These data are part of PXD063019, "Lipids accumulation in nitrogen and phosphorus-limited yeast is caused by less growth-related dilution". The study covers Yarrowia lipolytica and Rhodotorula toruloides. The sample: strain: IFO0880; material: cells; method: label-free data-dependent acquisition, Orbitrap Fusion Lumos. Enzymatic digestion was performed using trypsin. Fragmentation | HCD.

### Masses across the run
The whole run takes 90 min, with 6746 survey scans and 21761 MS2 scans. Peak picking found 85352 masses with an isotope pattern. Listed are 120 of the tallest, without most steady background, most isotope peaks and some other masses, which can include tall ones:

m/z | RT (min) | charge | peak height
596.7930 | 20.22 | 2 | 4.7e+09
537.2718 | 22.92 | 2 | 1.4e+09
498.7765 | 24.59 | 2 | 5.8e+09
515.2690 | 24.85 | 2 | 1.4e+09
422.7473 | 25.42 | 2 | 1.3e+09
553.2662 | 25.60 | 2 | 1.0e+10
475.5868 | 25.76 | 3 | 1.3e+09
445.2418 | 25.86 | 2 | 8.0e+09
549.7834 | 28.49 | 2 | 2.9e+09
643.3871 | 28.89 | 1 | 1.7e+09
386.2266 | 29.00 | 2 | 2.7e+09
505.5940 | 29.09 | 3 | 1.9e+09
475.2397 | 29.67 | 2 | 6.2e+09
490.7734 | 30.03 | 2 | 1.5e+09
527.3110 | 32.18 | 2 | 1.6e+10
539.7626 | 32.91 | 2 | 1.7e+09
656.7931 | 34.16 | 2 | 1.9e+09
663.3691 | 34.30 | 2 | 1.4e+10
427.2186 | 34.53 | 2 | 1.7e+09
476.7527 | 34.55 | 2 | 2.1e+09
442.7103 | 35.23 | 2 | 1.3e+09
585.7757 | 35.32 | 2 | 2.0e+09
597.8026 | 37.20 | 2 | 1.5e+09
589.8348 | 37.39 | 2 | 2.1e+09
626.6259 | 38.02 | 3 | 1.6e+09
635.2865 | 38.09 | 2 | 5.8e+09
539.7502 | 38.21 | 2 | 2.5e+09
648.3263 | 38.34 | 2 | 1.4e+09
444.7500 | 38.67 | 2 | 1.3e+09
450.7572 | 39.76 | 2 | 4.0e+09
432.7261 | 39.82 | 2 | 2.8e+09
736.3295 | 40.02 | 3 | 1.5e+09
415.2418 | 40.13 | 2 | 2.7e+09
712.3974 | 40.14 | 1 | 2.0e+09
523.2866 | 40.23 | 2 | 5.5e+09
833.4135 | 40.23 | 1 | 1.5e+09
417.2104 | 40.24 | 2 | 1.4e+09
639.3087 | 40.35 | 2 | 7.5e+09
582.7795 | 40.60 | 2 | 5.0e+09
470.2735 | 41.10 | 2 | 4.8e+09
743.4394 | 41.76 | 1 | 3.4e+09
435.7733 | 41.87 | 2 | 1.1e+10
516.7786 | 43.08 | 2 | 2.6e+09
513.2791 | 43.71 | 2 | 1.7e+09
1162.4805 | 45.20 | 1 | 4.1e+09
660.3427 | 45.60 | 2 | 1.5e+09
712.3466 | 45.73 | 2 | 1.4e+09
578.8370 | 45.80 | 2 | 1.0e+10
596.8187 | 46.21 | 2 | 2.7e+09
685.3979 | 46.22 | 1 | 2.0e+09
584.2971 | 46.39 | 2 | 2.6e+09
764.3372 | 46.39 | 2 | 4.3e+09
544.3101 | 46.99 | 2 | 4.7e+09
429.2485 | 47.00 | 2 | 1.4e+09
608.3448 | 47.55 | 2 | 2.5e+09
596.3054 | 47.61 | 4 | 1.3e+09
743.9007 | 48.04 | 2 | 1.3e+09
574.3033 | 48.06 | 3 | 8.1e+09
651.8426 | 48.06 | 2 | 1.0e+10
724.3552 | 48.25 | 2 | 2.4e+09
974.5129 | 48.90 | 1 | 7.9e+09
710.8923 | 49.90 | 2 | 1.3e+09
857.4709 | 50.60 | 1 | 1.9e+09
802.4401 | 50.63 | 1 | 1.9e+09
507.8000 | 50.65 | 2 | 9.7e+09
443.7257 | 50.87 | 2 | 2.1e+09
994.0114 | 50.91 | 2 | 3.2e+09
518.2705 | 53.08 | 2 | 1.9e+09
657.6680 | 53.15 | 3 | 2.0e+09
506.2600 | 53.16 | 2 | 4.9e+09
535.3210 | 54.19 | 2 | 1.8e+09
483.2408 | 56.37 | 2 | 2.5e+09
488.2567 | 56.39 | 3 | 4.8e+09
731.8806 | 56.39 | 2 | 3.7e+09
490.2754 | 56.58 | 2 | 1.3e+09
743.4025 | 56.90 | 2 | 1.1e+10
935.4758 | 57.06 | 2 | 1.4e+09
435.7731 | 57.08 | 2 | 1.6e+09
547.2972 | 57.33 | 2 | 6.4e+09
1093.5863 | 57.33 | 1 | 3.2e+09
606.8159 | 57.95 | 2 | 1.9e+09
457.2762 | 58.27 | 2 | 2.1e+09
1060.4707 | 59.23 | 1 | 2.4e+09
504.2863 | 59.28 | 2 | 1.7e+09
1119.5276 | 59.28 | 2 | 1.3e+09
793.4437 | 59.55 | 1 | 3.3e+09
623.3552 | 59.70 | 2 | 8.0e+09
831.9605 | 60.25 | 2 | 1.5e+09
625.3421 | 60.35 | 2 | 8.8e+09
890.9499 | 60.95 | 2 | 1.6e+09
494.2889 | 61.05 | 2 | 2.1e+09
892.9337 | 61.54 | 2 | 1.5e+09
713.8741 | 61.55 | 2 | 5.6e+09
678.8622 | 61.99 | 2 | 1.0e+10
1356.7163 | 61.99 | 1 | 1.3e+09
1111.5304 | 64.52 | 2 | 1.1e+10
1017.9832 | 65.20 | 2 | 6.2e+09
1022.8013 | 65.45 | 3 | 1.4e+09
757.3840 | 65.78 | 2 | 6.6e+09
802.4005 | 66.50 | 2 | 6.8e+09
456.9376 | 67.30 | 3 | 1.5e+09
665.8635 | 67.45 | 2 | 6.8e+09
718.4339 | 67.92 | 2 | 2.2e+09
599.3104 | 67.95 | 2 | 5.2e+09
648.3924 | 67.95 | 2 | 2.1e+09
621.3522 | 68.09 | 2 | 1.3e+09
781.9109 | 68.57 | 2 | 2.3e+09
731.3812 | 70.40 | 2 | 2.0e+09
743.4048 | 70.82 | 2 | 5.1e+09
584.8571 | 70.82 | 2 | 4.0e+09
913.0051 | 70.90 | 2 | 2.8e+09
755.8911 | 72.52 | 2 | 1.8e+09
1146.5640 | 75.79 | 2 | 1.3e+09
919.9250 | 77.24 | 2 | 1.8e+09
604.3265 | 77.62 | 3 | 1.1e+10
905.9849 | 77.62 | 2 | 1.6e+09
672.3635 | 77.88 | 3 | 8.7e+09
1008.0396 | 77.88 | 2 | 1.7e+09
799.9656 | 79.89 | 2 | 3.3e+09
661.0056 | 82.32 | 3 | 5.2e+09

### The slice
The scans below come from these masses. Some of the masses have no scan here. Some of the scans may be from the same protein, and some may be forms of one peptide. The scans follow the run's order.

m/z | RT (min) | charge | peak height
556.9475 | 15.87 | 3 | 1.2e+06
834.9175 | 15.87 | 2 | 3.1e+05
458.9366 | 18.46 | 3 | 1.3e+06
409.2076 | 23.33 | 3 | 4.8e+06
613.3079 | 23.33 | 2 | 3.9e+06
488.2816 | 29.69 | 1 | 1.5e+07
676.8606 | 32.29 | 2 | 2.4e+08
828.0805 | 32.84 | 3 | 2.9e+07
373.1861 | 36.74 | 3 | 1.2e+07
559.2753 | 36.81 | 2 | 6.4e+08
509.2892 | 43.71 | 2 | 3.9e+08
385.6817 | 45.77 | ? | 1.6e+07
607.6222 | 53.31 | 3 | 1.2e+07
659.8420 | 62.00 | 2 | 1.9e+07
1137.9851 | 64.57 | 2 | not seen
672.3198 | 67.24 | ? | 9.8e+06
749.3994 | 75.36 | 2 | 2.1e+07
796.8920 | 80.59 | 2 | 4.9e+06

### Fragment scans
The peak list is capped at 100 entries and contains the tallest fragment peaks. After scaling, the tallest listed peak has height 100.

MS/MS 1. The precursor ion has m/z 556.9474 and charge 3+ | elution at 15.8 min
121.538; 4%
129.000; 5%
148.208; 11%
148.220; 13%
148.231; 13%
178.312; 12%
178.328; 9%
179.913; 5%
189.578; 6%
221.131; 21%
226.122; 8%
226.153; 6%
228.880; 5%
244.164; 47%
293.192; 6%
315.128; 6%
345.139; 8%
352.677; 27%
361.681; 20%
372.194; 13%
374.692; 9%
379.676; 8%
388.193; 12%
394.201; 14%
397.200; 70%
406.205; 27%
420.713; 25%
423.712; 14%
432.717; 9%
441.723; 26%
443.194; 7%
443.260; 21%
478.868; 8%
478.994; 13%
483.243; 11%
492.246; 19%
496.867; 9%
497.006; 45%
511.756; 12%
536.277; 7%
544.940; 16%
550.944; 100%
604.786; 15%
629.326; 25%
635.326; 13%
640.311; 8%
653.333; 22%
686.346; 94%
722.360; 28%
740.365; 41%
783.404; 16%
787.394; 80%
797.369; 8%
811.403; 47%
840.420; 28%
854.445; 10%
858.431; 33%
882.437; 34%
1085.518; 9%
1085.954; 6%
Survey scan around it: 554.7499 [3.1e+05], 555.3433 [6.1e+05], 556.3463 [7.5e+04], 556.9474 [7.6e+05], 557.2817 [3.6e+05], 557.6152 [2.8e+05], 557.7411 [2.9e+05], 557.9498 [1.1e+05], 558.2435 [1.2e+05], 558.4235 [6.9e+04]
Assigned peaks:
  550.944 prec-H2O+++
  686.346 y7
  787.394 y8
  397.200 b8-H2O++
  244.164 y2
  811.403 b8
  740.365 b7
  882.437 b9
  858.431 y9
  722.360 b7-H2O
  840.420 y9-H2O
  406.205 b8++
  441.723 b9++
  420.713 y9-H2O++
  629.326 y6
  653.333 b6
  443.260 y4
  361.681 b7-H2O++
  492.246 b10++
  783.404 a8
  604.786 b13-H2O++
  394.201 y8++
  635.326 b6-H2O
  372.194 b3
  511.756 b11-H2O++
  483.243 b10-H2O++
  854.445 a9
  432.717 b9-H2O++
  1085.518 y12-H2O
  226.122 b4-H2O++
  345.139 internal TGAD
  640.311 b14-H2O++
  315.128 internal DAQ
  226.153 y2-H2O
Top hit: RQSPPSSAATGADAQPK, 0.99

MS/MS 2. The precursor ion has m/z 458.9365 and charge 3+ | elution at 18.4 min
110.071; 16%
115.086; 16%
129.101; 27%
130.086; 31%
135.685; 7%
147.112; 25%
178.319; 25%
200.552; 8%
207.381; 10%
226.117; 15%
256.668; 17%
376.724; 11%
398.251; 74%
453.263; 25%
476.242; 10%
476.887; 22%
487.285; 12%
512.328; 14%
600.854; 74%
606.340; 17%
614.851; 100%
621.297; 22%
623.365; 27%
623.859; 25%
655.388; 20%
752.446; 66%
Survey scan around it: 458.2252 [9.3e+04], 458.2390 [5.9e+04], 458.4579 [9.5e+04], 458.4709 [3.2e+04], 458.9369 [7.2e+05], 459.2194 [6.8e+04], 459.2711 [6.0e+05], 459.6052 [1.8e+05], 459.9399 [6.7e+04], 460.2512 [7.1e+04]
Assigned peaks:
  614.851 b11++
  398.251 b3
  600.854 y11-H2O++
  752.446 y7
  130.086 y1-NH3
  129.101 y1-H2O
  623.365 b5
  147.112 y1
  453.263 prec-NH3+++
  655.388 y6
  606.340 b5-NH3
  226.117 internal QP
  487.285 b8++
  376.724 y7++
Top hit: RIQPQPPRSPAK, 0.85

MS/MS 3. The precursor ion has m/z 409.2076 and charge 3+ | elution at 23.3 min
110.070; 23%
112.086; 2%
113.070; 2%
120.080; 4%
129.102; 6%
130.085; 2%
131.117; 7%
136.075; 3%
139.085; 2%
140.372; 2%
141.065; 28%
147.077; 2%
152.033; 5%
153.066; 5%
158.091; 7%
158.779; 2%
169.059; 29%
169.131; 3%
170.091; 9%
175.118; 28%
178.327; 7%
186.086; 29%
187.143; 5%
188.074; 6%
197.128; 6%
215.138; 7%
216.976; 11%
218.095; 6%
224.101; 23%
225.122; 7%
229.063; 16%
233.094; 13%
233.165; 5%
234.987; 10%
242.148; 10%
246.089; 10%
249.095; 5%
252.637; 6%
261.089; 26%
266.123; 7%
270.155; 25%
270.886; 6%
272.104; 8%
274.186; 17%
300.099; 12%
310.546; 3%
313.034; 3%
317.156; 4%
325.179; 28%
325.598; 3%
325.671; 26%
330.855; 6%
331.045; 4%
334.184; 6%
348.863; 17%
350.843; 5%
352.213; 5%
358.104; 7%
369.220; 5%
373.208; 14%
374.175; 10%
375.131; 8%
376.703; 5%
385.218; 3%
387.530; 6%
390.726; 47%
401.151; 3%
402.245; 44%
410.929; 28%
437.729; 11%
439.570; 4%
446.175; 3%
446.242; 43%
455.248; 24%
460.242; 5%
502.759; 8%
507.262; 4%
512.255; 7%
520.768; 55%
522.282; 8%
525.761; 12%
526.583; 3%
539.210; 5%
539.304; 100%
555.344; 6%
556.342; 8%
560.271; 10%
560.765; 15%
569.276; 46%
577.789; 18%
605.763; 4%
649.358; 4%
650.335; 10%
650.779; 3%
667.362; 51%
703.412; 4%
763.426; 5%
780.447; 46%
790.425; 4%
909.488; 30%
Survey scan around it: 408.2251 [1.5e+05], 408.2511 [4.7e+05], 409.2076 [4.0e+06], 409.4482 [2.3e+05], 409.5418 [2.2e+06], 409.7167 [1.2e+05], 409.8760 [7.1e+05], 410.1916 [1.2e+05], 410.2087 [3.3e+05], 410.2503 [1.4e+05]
Assigned peaks:
  539.304 y4
  520.768 y8++
  667.362 y5
  390.726 y6++
  569.276 y9-NH3++
  780.447 y6
  402.245 y3
  446.242 y7-H2O++
  909.488 y7
  169.059 b2-NH3
  186.086 b2
  175.118 y1
  261.089 internal ME
  325.671 y5-NH3++
  270.155 y4++
  455.248 y7++
  110.070 imm H
  577.789 y9++
  274.186 y2
  233.094 internal ME-CO
  300.099 b3-NH3
  242.148 internal LQ
  650.335 y5-NH3
  374.175 internal MEL
  246.089 internal NM
  375.131 internal NME
  522.282 y4-NH3
  512.255 y8-NH3++
  158.091 a2
  266.123 internal QH
  334.184 y5++
  218.095 internal NM-CO
  763.426 y6-NH3
  507.262 internal LQHQ
  385.218 y3-NH3
  112.086 imm R-NH3
Top hit: ANMELQHQVR, 0.99

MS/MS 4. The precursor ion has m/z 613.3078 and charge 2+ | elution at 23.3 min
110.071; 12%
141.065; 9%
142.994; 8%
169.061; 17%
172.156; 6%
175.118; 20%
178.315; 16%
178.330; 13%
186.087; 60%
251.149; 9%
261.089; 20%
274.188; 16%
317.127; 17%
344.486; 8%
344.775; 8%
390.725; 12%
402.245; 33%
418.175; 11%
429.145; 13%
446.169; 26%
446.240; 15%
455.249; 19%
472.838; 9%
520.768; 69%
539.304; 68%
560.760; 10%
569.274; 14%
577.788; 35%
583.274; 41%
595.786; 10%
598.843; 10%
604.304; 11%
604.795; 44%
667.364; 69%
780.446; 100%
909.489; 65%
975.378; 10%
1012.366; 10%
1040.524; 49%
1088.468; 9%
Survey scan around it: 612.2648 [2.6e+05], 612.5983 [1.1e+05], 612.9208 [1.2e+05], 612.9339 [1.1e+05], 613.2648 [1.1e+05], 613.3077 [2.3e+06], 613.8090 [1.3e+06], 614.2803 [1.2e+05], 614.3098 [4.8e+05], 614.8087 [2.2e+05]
The same neutral mass as scan 3, at another charge and at about the same time. Shared peaks include that scan's y4, y5, y6, y6++, y7, y7++, y8++ and y9++.
Assigned peaks:
  780.446 y6
  520.768 y8++
  667.364 y5
  539.304 y4
  909.489 y7
  186.087 b2
  1040.524 y8
  604.795 prec-NH3++
  577.788 y9++
  402.245 y3
  446.169 b4
  175.118 y1
  261.089 internal ME
  455.249 y7++
  169.061 b2-NH3
  317.127 b3
  274.188 y2
  446.240 y7-H2O++
  569.274 y9-NH3++
  429.145 b4-NH3
  110.071 imm H
  390.725 y6++
  418.175 a4
  604.304 prec-H2O++
Top hit: ANMELQHQVR, 0.99

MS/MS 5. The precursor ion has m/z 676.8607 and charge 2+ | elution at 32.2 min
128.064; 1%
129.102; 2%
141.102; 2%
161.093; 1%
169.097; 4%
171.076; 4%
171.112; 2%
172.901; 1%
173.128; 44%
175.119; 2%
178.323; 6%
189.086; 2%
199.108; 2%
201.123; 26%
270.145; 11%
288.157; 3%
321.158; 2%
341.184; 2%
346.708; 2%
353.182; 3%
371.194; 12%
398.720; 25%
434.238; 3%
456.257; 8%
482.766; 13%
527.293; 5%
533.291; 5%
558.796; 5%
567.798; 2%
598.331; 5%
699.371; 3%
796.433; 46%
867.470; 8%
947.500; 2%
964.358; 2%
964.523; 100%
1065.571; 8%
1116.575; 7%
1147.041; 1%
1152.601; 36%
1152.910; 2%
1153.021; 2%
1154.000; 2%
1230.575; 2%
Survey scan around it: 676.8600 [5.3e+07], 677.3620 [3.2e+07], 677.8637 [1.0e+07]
Assigned peaks:
  964.523 y10
  796.433 y8
  173.128 a2
  1152.601 y12
  201.123 b2
  398.720 y8++
  482.766 y10++
  371.194 b4-H2O
  270.145 b3-H2O
  456.257 y4
  867.470 y9
  1065.571 y11
  598.331 y6
  533.291 y11++
  527.293 y5
  171.076 internal ST-H2O
  169.097 internal PA
  288.157 b3
  353.182 internal APSP
  434.238 y9++
  567.798 y12-H2O++
  199.108 internal TP
  171.112 internal TP-CO
  947.500 y10-NH3
  341.184 y7-H2O++
  175.119 y1
  189.086 internal ST
  141.102 internal PA-CO
  161.093 internal ST-CO
Top hit: TVSTPAPTAAPSPR, 0.99

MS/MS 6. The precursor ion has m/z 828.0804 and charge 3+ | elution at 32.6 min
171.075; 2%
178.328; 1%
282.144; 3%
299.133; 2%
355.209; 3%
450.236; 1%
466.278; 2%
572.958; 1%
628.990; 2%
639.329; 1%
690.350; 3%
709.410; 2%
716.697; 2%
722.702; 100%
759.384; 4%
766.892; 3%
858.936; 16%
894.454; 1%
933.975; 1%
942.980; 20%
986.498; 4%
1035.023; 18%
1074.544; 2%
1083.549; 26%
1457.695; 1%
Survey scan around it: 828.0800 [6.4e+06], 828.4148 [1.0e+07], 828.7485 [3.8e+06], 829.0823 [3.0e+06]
Assigned peaks:
  722.702 y22+++
  1083.549 y22++
  942.980 y19++
  1035.023 y21++
  858.936 y17++
  986.498 y20++
  282.144 internal PPS
  766.892 y15++
  355.209 y6++
  709.410 y6
  1074.544 y22-H2O++
  299.133 b3-H2O
  171.075 b2-H2O
  466.278 y4
  894.454 y18++
  639.329 y12++
  450.236 internal PPSPA
  933.975 y19-H2O++
Top hit: STQPPSPAPSPASPTPSADSRPPPR, 0.90

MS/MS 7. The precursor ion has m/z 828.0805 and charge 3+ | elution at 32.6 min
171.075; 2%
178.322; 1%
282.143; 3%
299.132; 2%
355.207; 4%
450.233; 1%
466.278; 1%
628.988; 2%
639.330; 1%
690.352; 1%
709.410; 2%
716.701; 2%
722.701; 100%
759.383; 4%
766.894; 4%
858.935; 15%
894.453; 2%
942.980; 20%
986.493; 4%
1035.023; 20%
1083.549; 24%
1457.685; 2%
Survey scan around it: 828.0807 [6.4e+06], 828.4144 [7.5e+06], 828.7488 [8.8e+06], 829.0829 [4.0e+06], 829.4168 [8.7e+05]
The same precursor as scan 6 and at about the same time. Recurring here: that scan's y15++, y17++, y18++, y19++, y20++, y21++, y22++ and y22+++.
Assigned peaks:
  722.701 y22+++
  1083.549 y22++
  942.980 y19++
  1035.023 y21++
  858.935 y17++
  355.207 y6++
  986.493 y20++
  766.894 y15++
  282.143 internal PPS
  709.410 y6
  171.075 b2-H2O
  299.132 b3-H2O
  894.453 y18++
  639.330 y12++
  450.233 internal PPSPA
  466.278 y4
Top hit: STQPPSPAPSPASPTPSADSRPPPR, 0.90

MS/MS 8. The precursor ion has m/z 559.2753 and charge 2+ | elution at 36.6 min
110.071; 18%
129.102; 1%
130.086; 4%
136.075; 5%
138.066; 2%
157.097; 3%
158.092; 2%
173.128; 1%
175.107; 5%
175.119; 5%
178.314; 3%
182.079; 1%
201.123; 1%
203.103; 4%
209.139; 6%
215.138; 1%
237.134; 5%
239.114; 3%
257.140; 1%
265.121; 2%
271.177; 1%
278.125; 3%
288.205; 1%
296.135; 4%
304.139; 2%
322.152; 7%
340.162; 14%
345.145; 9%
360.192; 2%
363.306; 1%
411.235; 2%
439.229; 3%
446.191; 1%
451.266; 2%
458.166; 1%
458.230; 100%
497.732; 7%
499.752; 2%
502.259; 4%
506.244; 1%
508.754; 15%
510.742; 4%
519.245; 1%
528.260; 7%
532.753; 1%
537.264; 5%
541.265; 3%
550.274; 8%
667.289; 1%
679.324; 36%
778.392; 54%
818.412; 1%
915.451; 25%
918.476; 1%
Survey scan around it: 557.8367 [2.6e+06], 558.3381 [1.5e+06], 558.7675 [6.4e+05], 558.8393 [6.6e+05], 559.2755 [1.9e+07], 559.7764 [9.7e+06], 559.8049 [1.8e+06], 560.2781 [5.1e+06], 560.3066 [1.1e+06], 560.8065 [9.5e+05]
Assigned peaks:
  458.230 y6++
  778.392 y5
  679.324 y4
  915.451 y6
  110.071 imm H
  508.754 y7++
  340.162 b3
  550.274 prec-H2O++
  322.152 b3-H2O
  209.139 internal HV-CO
  136.075 imm Y
  175.119 y1
  237.134 internal HV
  175.107 a2
  203.103 b2
  239.114 internal TH
  439.229 b4
  451.266 y3
  411.235 a4
  499.752 y7-H2O++
  158.092 y1-NH3
  271.177 y2-NH3
  667.289 b5
  288.205 y2
Top hit: TTHVC(nem)YLR, 0.99

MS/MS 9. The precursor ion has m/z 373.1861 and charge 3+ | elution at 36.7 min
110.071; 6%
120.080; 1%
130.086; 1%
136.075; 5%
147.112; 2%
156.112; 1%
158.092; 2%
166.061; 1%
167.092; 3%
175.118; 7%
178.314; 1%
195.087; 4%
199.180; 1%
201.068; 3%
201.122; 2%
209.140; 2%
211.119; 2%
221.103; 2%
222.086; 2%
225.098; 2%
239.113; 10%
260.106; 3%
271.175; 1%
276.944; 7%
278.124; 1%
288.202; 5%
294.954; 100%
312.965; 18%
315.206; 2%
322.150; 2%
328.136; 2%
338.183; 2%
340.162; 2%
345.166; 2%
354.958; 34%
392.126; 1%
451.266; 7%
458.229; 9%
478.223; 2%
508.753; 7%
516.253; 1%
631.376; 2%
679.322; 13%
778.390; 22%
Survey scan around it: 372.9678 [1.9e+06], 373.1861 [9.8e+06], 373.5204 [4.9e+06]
The same neutral mass as scan 8, at another charge and at about the same time. Recurring here: that scan's b3, y1, y2, y3, y4, y5, y6++ and y7++.
Assigned peaks:
  778.390 y5
  679.322 y4
  458.229 y6++
  508.753 y7++
  175.118 y1
  451.266 y3
  110.071 imm H
  288.202 y2
  136.075 imm Y
  322.150 b3-H2O
  338.183 internal THV
  158.092 y1-NH3
  340.162 b3
  271.175 y2-NH3
Top hit: TTHVC(nem)YLR, 0.99

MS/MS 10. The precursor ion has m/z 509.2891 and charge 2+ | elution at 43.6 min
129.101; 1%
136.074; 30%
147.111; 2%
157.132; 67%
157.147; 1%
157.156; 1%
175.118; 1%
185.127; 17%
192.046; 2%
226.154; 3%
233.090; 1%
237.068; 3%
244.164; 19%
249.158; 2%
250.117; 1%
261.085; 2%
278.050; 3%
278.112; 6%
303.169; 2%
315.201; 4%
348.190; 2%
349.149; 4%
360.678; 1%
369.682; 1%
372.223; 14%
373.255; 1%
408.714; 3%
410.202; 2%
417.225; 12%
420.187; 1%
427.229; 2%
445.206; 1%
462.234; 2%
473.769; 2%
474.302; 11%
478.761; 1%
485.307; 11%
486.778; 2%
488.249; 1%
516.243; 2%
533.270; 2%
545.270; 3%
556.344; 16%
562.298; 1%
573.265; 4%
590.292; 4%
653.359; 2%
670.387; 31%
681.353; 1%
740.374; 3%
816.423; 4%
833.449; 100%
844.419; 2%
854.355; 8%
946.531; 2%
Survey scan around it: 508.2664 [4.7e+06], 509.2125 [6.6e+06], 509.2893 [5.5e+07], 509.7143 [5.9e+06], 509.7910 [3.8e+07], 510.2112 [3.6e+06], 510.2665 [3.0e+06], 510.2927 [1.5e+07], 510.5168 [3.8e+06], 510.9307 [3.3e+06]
Assigned peaks: no ion series assigned
Top hit: none found

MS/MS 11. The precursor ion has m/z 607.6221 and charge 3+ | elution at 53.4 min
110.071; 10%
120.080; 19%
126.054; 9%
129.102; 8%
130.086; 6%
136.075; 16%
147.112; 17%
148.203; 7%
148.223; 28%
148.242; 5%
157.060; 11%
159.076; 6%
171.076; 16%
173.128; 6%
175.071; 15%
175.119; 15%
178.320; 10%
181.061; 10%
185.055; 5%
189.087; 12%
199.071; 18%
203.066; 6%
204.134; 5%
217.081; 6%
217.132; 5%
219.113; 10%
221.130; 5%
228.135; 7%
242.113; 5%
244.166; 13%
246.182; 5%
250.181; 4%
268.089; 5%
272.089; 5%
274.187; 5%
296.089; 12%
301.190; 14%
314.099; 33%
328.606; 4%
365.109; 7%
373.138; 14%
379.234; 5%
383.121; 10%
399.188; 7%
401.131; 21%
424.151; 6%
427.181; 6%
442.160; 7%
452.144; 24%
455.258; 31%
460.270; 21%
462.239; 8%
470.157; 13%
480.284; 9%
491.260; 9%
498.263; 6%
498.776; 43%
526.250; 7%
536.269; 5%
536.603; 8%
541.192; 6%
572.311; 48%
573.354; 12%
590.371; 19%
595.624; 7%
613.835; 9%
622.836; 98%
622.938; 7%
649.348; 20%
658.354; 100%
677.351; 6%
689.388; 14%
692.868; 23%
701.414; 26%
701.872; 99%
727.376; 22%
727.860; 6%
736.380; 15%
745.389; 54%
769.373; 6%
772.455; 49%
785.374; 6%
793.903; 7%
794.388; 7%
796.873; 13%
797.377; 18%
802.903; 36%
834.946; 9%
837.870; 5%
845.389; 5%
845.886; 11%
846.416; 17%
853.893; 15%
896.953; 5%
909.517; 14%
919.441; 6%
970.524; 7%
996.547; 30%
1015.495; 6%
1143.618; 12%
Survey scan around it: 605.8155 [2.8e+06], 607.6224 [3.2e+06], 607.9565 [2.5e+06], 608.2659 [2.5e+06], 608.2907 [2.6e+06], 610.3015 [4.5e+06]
Assigned peaks:
  658.354 y11++
  701.872 y12++
  622.836 y10++
  745.389 y13++
  772.455 y6
  572.311 y9++
  498.776 y8++
  802.903 y14++
  314.099 b3-H2O
  455.258 y7++
  996.547 y8
  701.414 y5
  692.868 y12-H2O++
  460.270 y3
  401.131 b4-H2O
  649.348 y11-H2O++
  120.080 imm F
  199.071 b2-H2O
  846.416 y15++
  175.119 y1
  736.380 y13-H2O++
  175.071 internal SS
  909.517 y7
  189.087 a2
  1143.618 y9
  573.354 y4
  157.060 internal SS-H2O
  110.071 imm H
  613.835 y10-H2O++
  793.903 y14-H2O++
  794.388 y14-NH3++
  203.066 internal SD
  217.081 b2
  159.076 internal SA
  274.187 y2
Top hit: ESDSSATFSHAQIWVR, 0.99

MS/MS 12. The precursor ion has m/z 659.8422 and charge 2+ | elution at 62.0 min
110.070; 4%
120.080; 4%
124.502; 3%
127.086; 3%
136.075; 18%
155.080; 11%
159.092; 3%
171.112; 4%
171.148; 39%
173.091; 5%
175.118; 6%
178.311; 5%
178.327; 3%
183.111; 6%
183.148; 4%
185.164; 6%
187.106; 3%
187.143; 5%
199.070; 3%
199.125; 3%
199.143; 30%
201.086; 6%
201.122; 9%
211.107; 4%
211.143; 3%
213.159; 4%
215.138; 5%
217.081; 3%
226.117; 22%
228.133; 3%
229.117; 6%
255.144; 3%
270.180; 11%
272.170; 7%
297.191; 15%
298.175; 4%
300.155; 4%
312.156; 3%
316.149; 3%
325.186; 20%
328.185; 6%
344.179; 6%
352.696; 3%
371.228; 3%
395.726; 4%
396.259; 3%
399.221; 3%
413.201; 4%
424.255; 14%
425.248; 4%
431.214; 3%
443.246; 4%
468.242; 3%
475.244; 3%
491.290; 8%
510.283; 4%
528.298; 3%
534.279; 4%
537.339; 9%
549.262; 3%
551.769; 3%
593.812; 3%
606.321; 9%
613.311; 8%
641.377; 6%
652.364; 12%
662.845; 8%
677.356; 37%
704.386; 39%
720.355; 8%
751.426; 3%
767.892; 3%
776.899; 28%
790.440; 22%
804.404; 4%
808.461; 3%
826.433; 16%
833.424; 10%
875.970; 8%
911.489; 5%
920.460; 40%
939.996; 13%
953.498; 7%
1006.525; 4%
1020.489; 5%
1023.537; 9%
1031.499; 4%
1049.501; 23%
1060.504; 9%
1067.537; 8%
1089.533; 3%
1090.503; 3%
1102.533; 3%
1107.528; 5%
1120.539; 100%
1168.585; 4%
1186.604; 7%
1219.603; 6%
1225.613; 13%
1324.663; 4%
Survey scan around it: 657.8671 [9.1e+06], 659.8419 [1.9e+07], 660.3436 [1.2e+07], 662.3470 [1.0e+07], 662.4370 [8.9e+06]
Assigned peaks:
  1120.539 y9
  920.460 y7
  171.148 a2
  704.386 y5
  199.143 b2
  1049.501 y8
  270.180 b3
  833.424 y6
  344.179 y5-NH3++
  1219.603 y10
  175.118 y1
  300.155 internal VAE
  1031.499 y8-H2O
  120.080 imm F
  399.221 b4
  371.228 a4
  468.242 b5-H2O
  159.092 imm W
  352.696 y5++
  551.769 y9-H2O++
  1102.533 y9-H2O
Top hit: VVAESEPFWVR, 0.99

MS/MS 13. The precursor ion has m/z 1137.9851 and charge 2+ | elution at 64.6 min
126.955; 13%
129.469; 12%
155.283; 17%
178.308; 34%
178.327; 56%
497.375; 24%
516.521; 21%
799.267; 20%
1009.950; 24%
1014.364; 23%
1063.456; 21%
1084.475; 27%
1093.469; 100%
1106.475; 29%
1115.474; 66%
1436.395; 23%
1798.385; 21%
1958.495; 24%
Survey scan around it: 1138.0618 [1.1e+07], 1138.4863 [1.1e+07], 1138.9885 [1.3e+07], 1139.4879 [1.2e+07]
Assigned peaks: no ion series assigned
Top hit: not identified

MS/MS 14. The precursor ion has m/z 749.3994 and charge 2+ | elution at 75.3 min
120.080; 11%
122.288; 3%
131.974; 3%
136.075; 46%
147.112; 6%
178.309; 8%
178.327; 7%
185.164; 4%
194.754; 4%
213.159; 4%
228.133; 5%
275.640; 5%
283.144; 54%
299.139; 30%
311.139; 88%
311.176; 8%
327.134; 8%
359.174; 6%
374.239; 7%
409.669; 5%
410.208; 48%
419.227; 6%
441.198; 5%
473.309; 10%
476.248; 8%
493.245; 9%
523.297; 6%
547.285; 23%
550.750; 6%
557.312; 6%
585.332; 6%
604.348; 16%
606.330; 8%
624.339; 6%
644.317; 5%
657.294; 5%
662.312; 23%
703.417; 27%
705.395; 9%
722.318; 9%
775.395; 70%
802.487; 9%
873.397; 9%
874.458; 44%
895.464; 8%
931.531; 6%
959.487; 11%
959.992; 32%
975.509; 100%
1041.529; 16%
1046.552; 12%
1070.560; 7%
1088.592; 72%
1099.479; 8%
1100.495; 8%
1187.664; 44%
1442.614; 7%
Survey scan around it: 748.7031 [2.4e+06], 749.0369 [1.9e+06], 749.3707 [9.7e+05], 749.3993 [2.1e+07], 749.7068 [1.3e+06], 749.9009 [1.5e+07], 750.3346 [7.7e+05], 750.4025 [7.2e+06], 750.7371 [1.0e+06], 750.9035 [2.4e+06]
Assigned peaks:
  975.509 y10
  311.139 b2
  1088.592 y11
  775.395 y8
  283.144 a2
  410.208 b3
  136.075 imm Y
  874.458 y9
  1187.664 y12
  547.285 y6
  662.312 y7
  120.080 imm F
  705.395 b6-H2O
  476.248 y5
  606.330 b5-H2O
  585.332 y12-H2O++
  147.112 y1
  419.227 y4
  523.297 b4
  624.339 b5
  213.159 internal VL
  185.164 internal VL-CO
Top hit: YFVLTVIDAGSGQK, 0.99
Probably co-isolated: YYENRFPEVDEVVMVQVK [z=3] - b2 327.134, y3 374.239, y4 473.309, y5 604.348, y6 703.417, y7 802.487, y8 931.531, y9 1046.552, b8 1099.479

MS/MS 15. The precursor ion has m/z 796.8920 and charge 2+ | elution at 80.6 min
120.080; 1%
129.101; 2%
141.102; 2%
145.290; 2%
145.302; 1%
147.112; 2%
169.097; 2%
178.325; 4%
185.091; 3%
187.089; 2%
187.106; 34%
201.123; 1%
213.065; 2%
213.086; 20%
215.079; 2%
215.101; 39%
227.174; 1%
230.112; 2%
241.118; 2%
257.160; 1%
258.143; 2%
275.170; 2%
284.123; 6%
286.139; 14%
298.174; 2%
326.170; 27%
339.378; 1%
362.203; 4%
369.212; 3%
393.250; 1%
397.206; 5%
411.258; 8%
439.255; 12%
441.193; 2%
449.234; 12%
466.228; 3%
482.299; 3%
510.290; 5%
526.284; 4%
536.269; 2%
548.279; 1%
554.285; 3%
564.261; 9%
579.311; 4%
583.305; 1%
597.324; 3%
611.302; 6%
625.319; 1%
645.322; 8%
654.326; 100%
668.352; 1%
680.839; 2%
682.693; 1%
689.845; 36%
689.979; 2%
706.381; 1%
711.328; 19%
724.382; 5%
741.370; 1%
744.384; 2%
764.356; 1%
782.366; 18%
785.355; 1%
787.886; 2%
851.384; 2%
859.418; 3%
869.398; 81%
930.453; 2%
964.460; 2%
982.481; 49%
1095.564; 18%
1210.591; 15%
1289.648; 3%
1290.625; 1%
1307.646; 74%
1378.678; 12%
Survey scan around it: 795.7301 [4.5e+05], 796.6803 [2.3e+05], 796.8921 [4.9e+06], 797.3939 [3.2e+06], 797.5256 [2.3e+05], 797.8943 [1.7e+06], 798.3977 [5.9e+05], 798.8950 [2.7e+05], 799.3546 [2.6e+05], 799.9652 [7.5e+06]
Assigned peaks:
  654.326 y12++
  869.398 y8
  1307.646 y12
  982.481 y9
  215.101 b2
  689.845 y13++
  187.106 a2
  326.170 internal PDL
  213.086 internal PD
  711.328 y6
  782.366 y7
  1095.564 y10
  1210.591 y11
  286.139 b3
  439.255 internal PDLL
  449.234 y4
  1378.678 y13
  564.261 y5
  645.322 y12-H2O++
  284.123 internal APD
  611.302 b6
  397.206 internal APDL
  724.382 b7
  362.203 y3
  526.284 internal PDLLS
  185.091 internal PD-CO
  597.324 internal PDLLSA
  680.839 y13-H2O++
  147.112 y1
  258.143 a3
  787.886 prec-H2O++
  169.097 internal AP
  851.384 y8-H2O
  275.170 y2
  129.101 y1-H2O
  141.102 internal AP-CO
  764.356 y7-H2O
  583.305 a6
  706.381 b7-H2O
  1290.625 y12-NH3
  201.123 internal LS
  227.174 internal LL
  257.160 y2-H2O
  120.080 imm F
Top hit: DVAPDLLSAFDSSQK, 0.99

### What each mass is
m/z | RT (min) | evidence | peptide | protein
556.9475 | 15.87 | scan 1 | RQSPPSSAATGADAQPK | Chromatin remodeling complex subunit (A0A2T0A5F8)
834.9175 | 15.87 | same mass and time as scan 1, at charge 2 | RQSPPSSAATGADAQPK | Chromatin remodeling complex subunit (A0A2T0A5F8)
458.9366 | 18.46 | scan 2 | RIQPQPPRSPAK | Chromatin remodeling complex subunit (A0A2T0A5F8)
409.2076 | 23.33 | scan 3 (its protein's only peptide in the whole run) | ANMELQHQVR | F-box domain-containing protein (A0A2S9ZYT3) (rests on one peptide)
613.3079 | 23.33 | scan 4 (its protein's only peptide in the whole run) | ANMELQHQVR | F-box domain-containing protein (A0A2S9ZYT3) (rests on one peptide)
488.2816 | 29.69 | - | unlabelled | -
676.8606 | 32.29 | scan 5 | TVSTPAPTAAPSPR | Uncharacterized protein (A0A0K3CJU4)
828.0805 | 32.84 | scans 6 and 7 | STQPPSPAPSPASPTPSADSRPPPR | Uncharacterized protein (A0A0K3CJU4)
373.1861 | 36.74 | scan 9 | TTHVC(nem)YLR | Proteophosphoglycan ppg4 (A0A2S9ZYJ9)
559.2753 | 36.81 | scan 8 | TTHVC(nem)YLR | Proteophosphoglycan ppg4 (A0A2S9ZYJ9)
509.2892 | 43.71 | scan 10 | unlabelled | -
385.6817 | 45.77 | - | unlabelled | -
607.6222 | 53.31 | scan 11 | ESDSSATFSHAQIWVR | Chromatin remodeling complex subunit (A0A2T0A5F8)
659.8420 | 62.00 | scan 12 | VVAESEPFWVR | Proteophosphoglycan ppg4 (A0A2S9ZYJ9)
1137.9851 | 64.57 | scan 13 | unlabelled | -
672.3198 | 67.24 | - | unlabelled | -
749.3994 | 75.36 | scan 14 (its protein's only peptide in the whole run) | YFVLTVIDAGSGQK | NECAP PHear domain-containing protein (A0A0K3C762) (rests on one peptide)
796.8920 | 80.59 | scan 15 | DVAPDLLSAFDSSQK | Chromatin remodeling complex subunit (A0A2T0A5F8)

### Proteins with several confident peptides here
- Scans 1, 2, 11 and 15: 4 peptides of Chromatin remodeling complex subunit (AAT19DRAFT_16000, A0A2T0A5F8). These scans cover residues 111-125, 320-331, 1441-1456 and 1936-1952 of its 1986 residues.
- Scans 5, 6 and 7: 2 peptides of Uncharacterized protein (FGENESH: predicted gene_9.415, A0A0K3CJU4). These scans cover residues 176-214 of its 218 residues.
- Scans 8, 9 and 12: 2 peptides of Proteophosphoglycan ppg4 (AAT19DRAFT_10993, A0A2S9ZYJ9). These scans cover residues 182-192 and 911-918 of its 944 residues.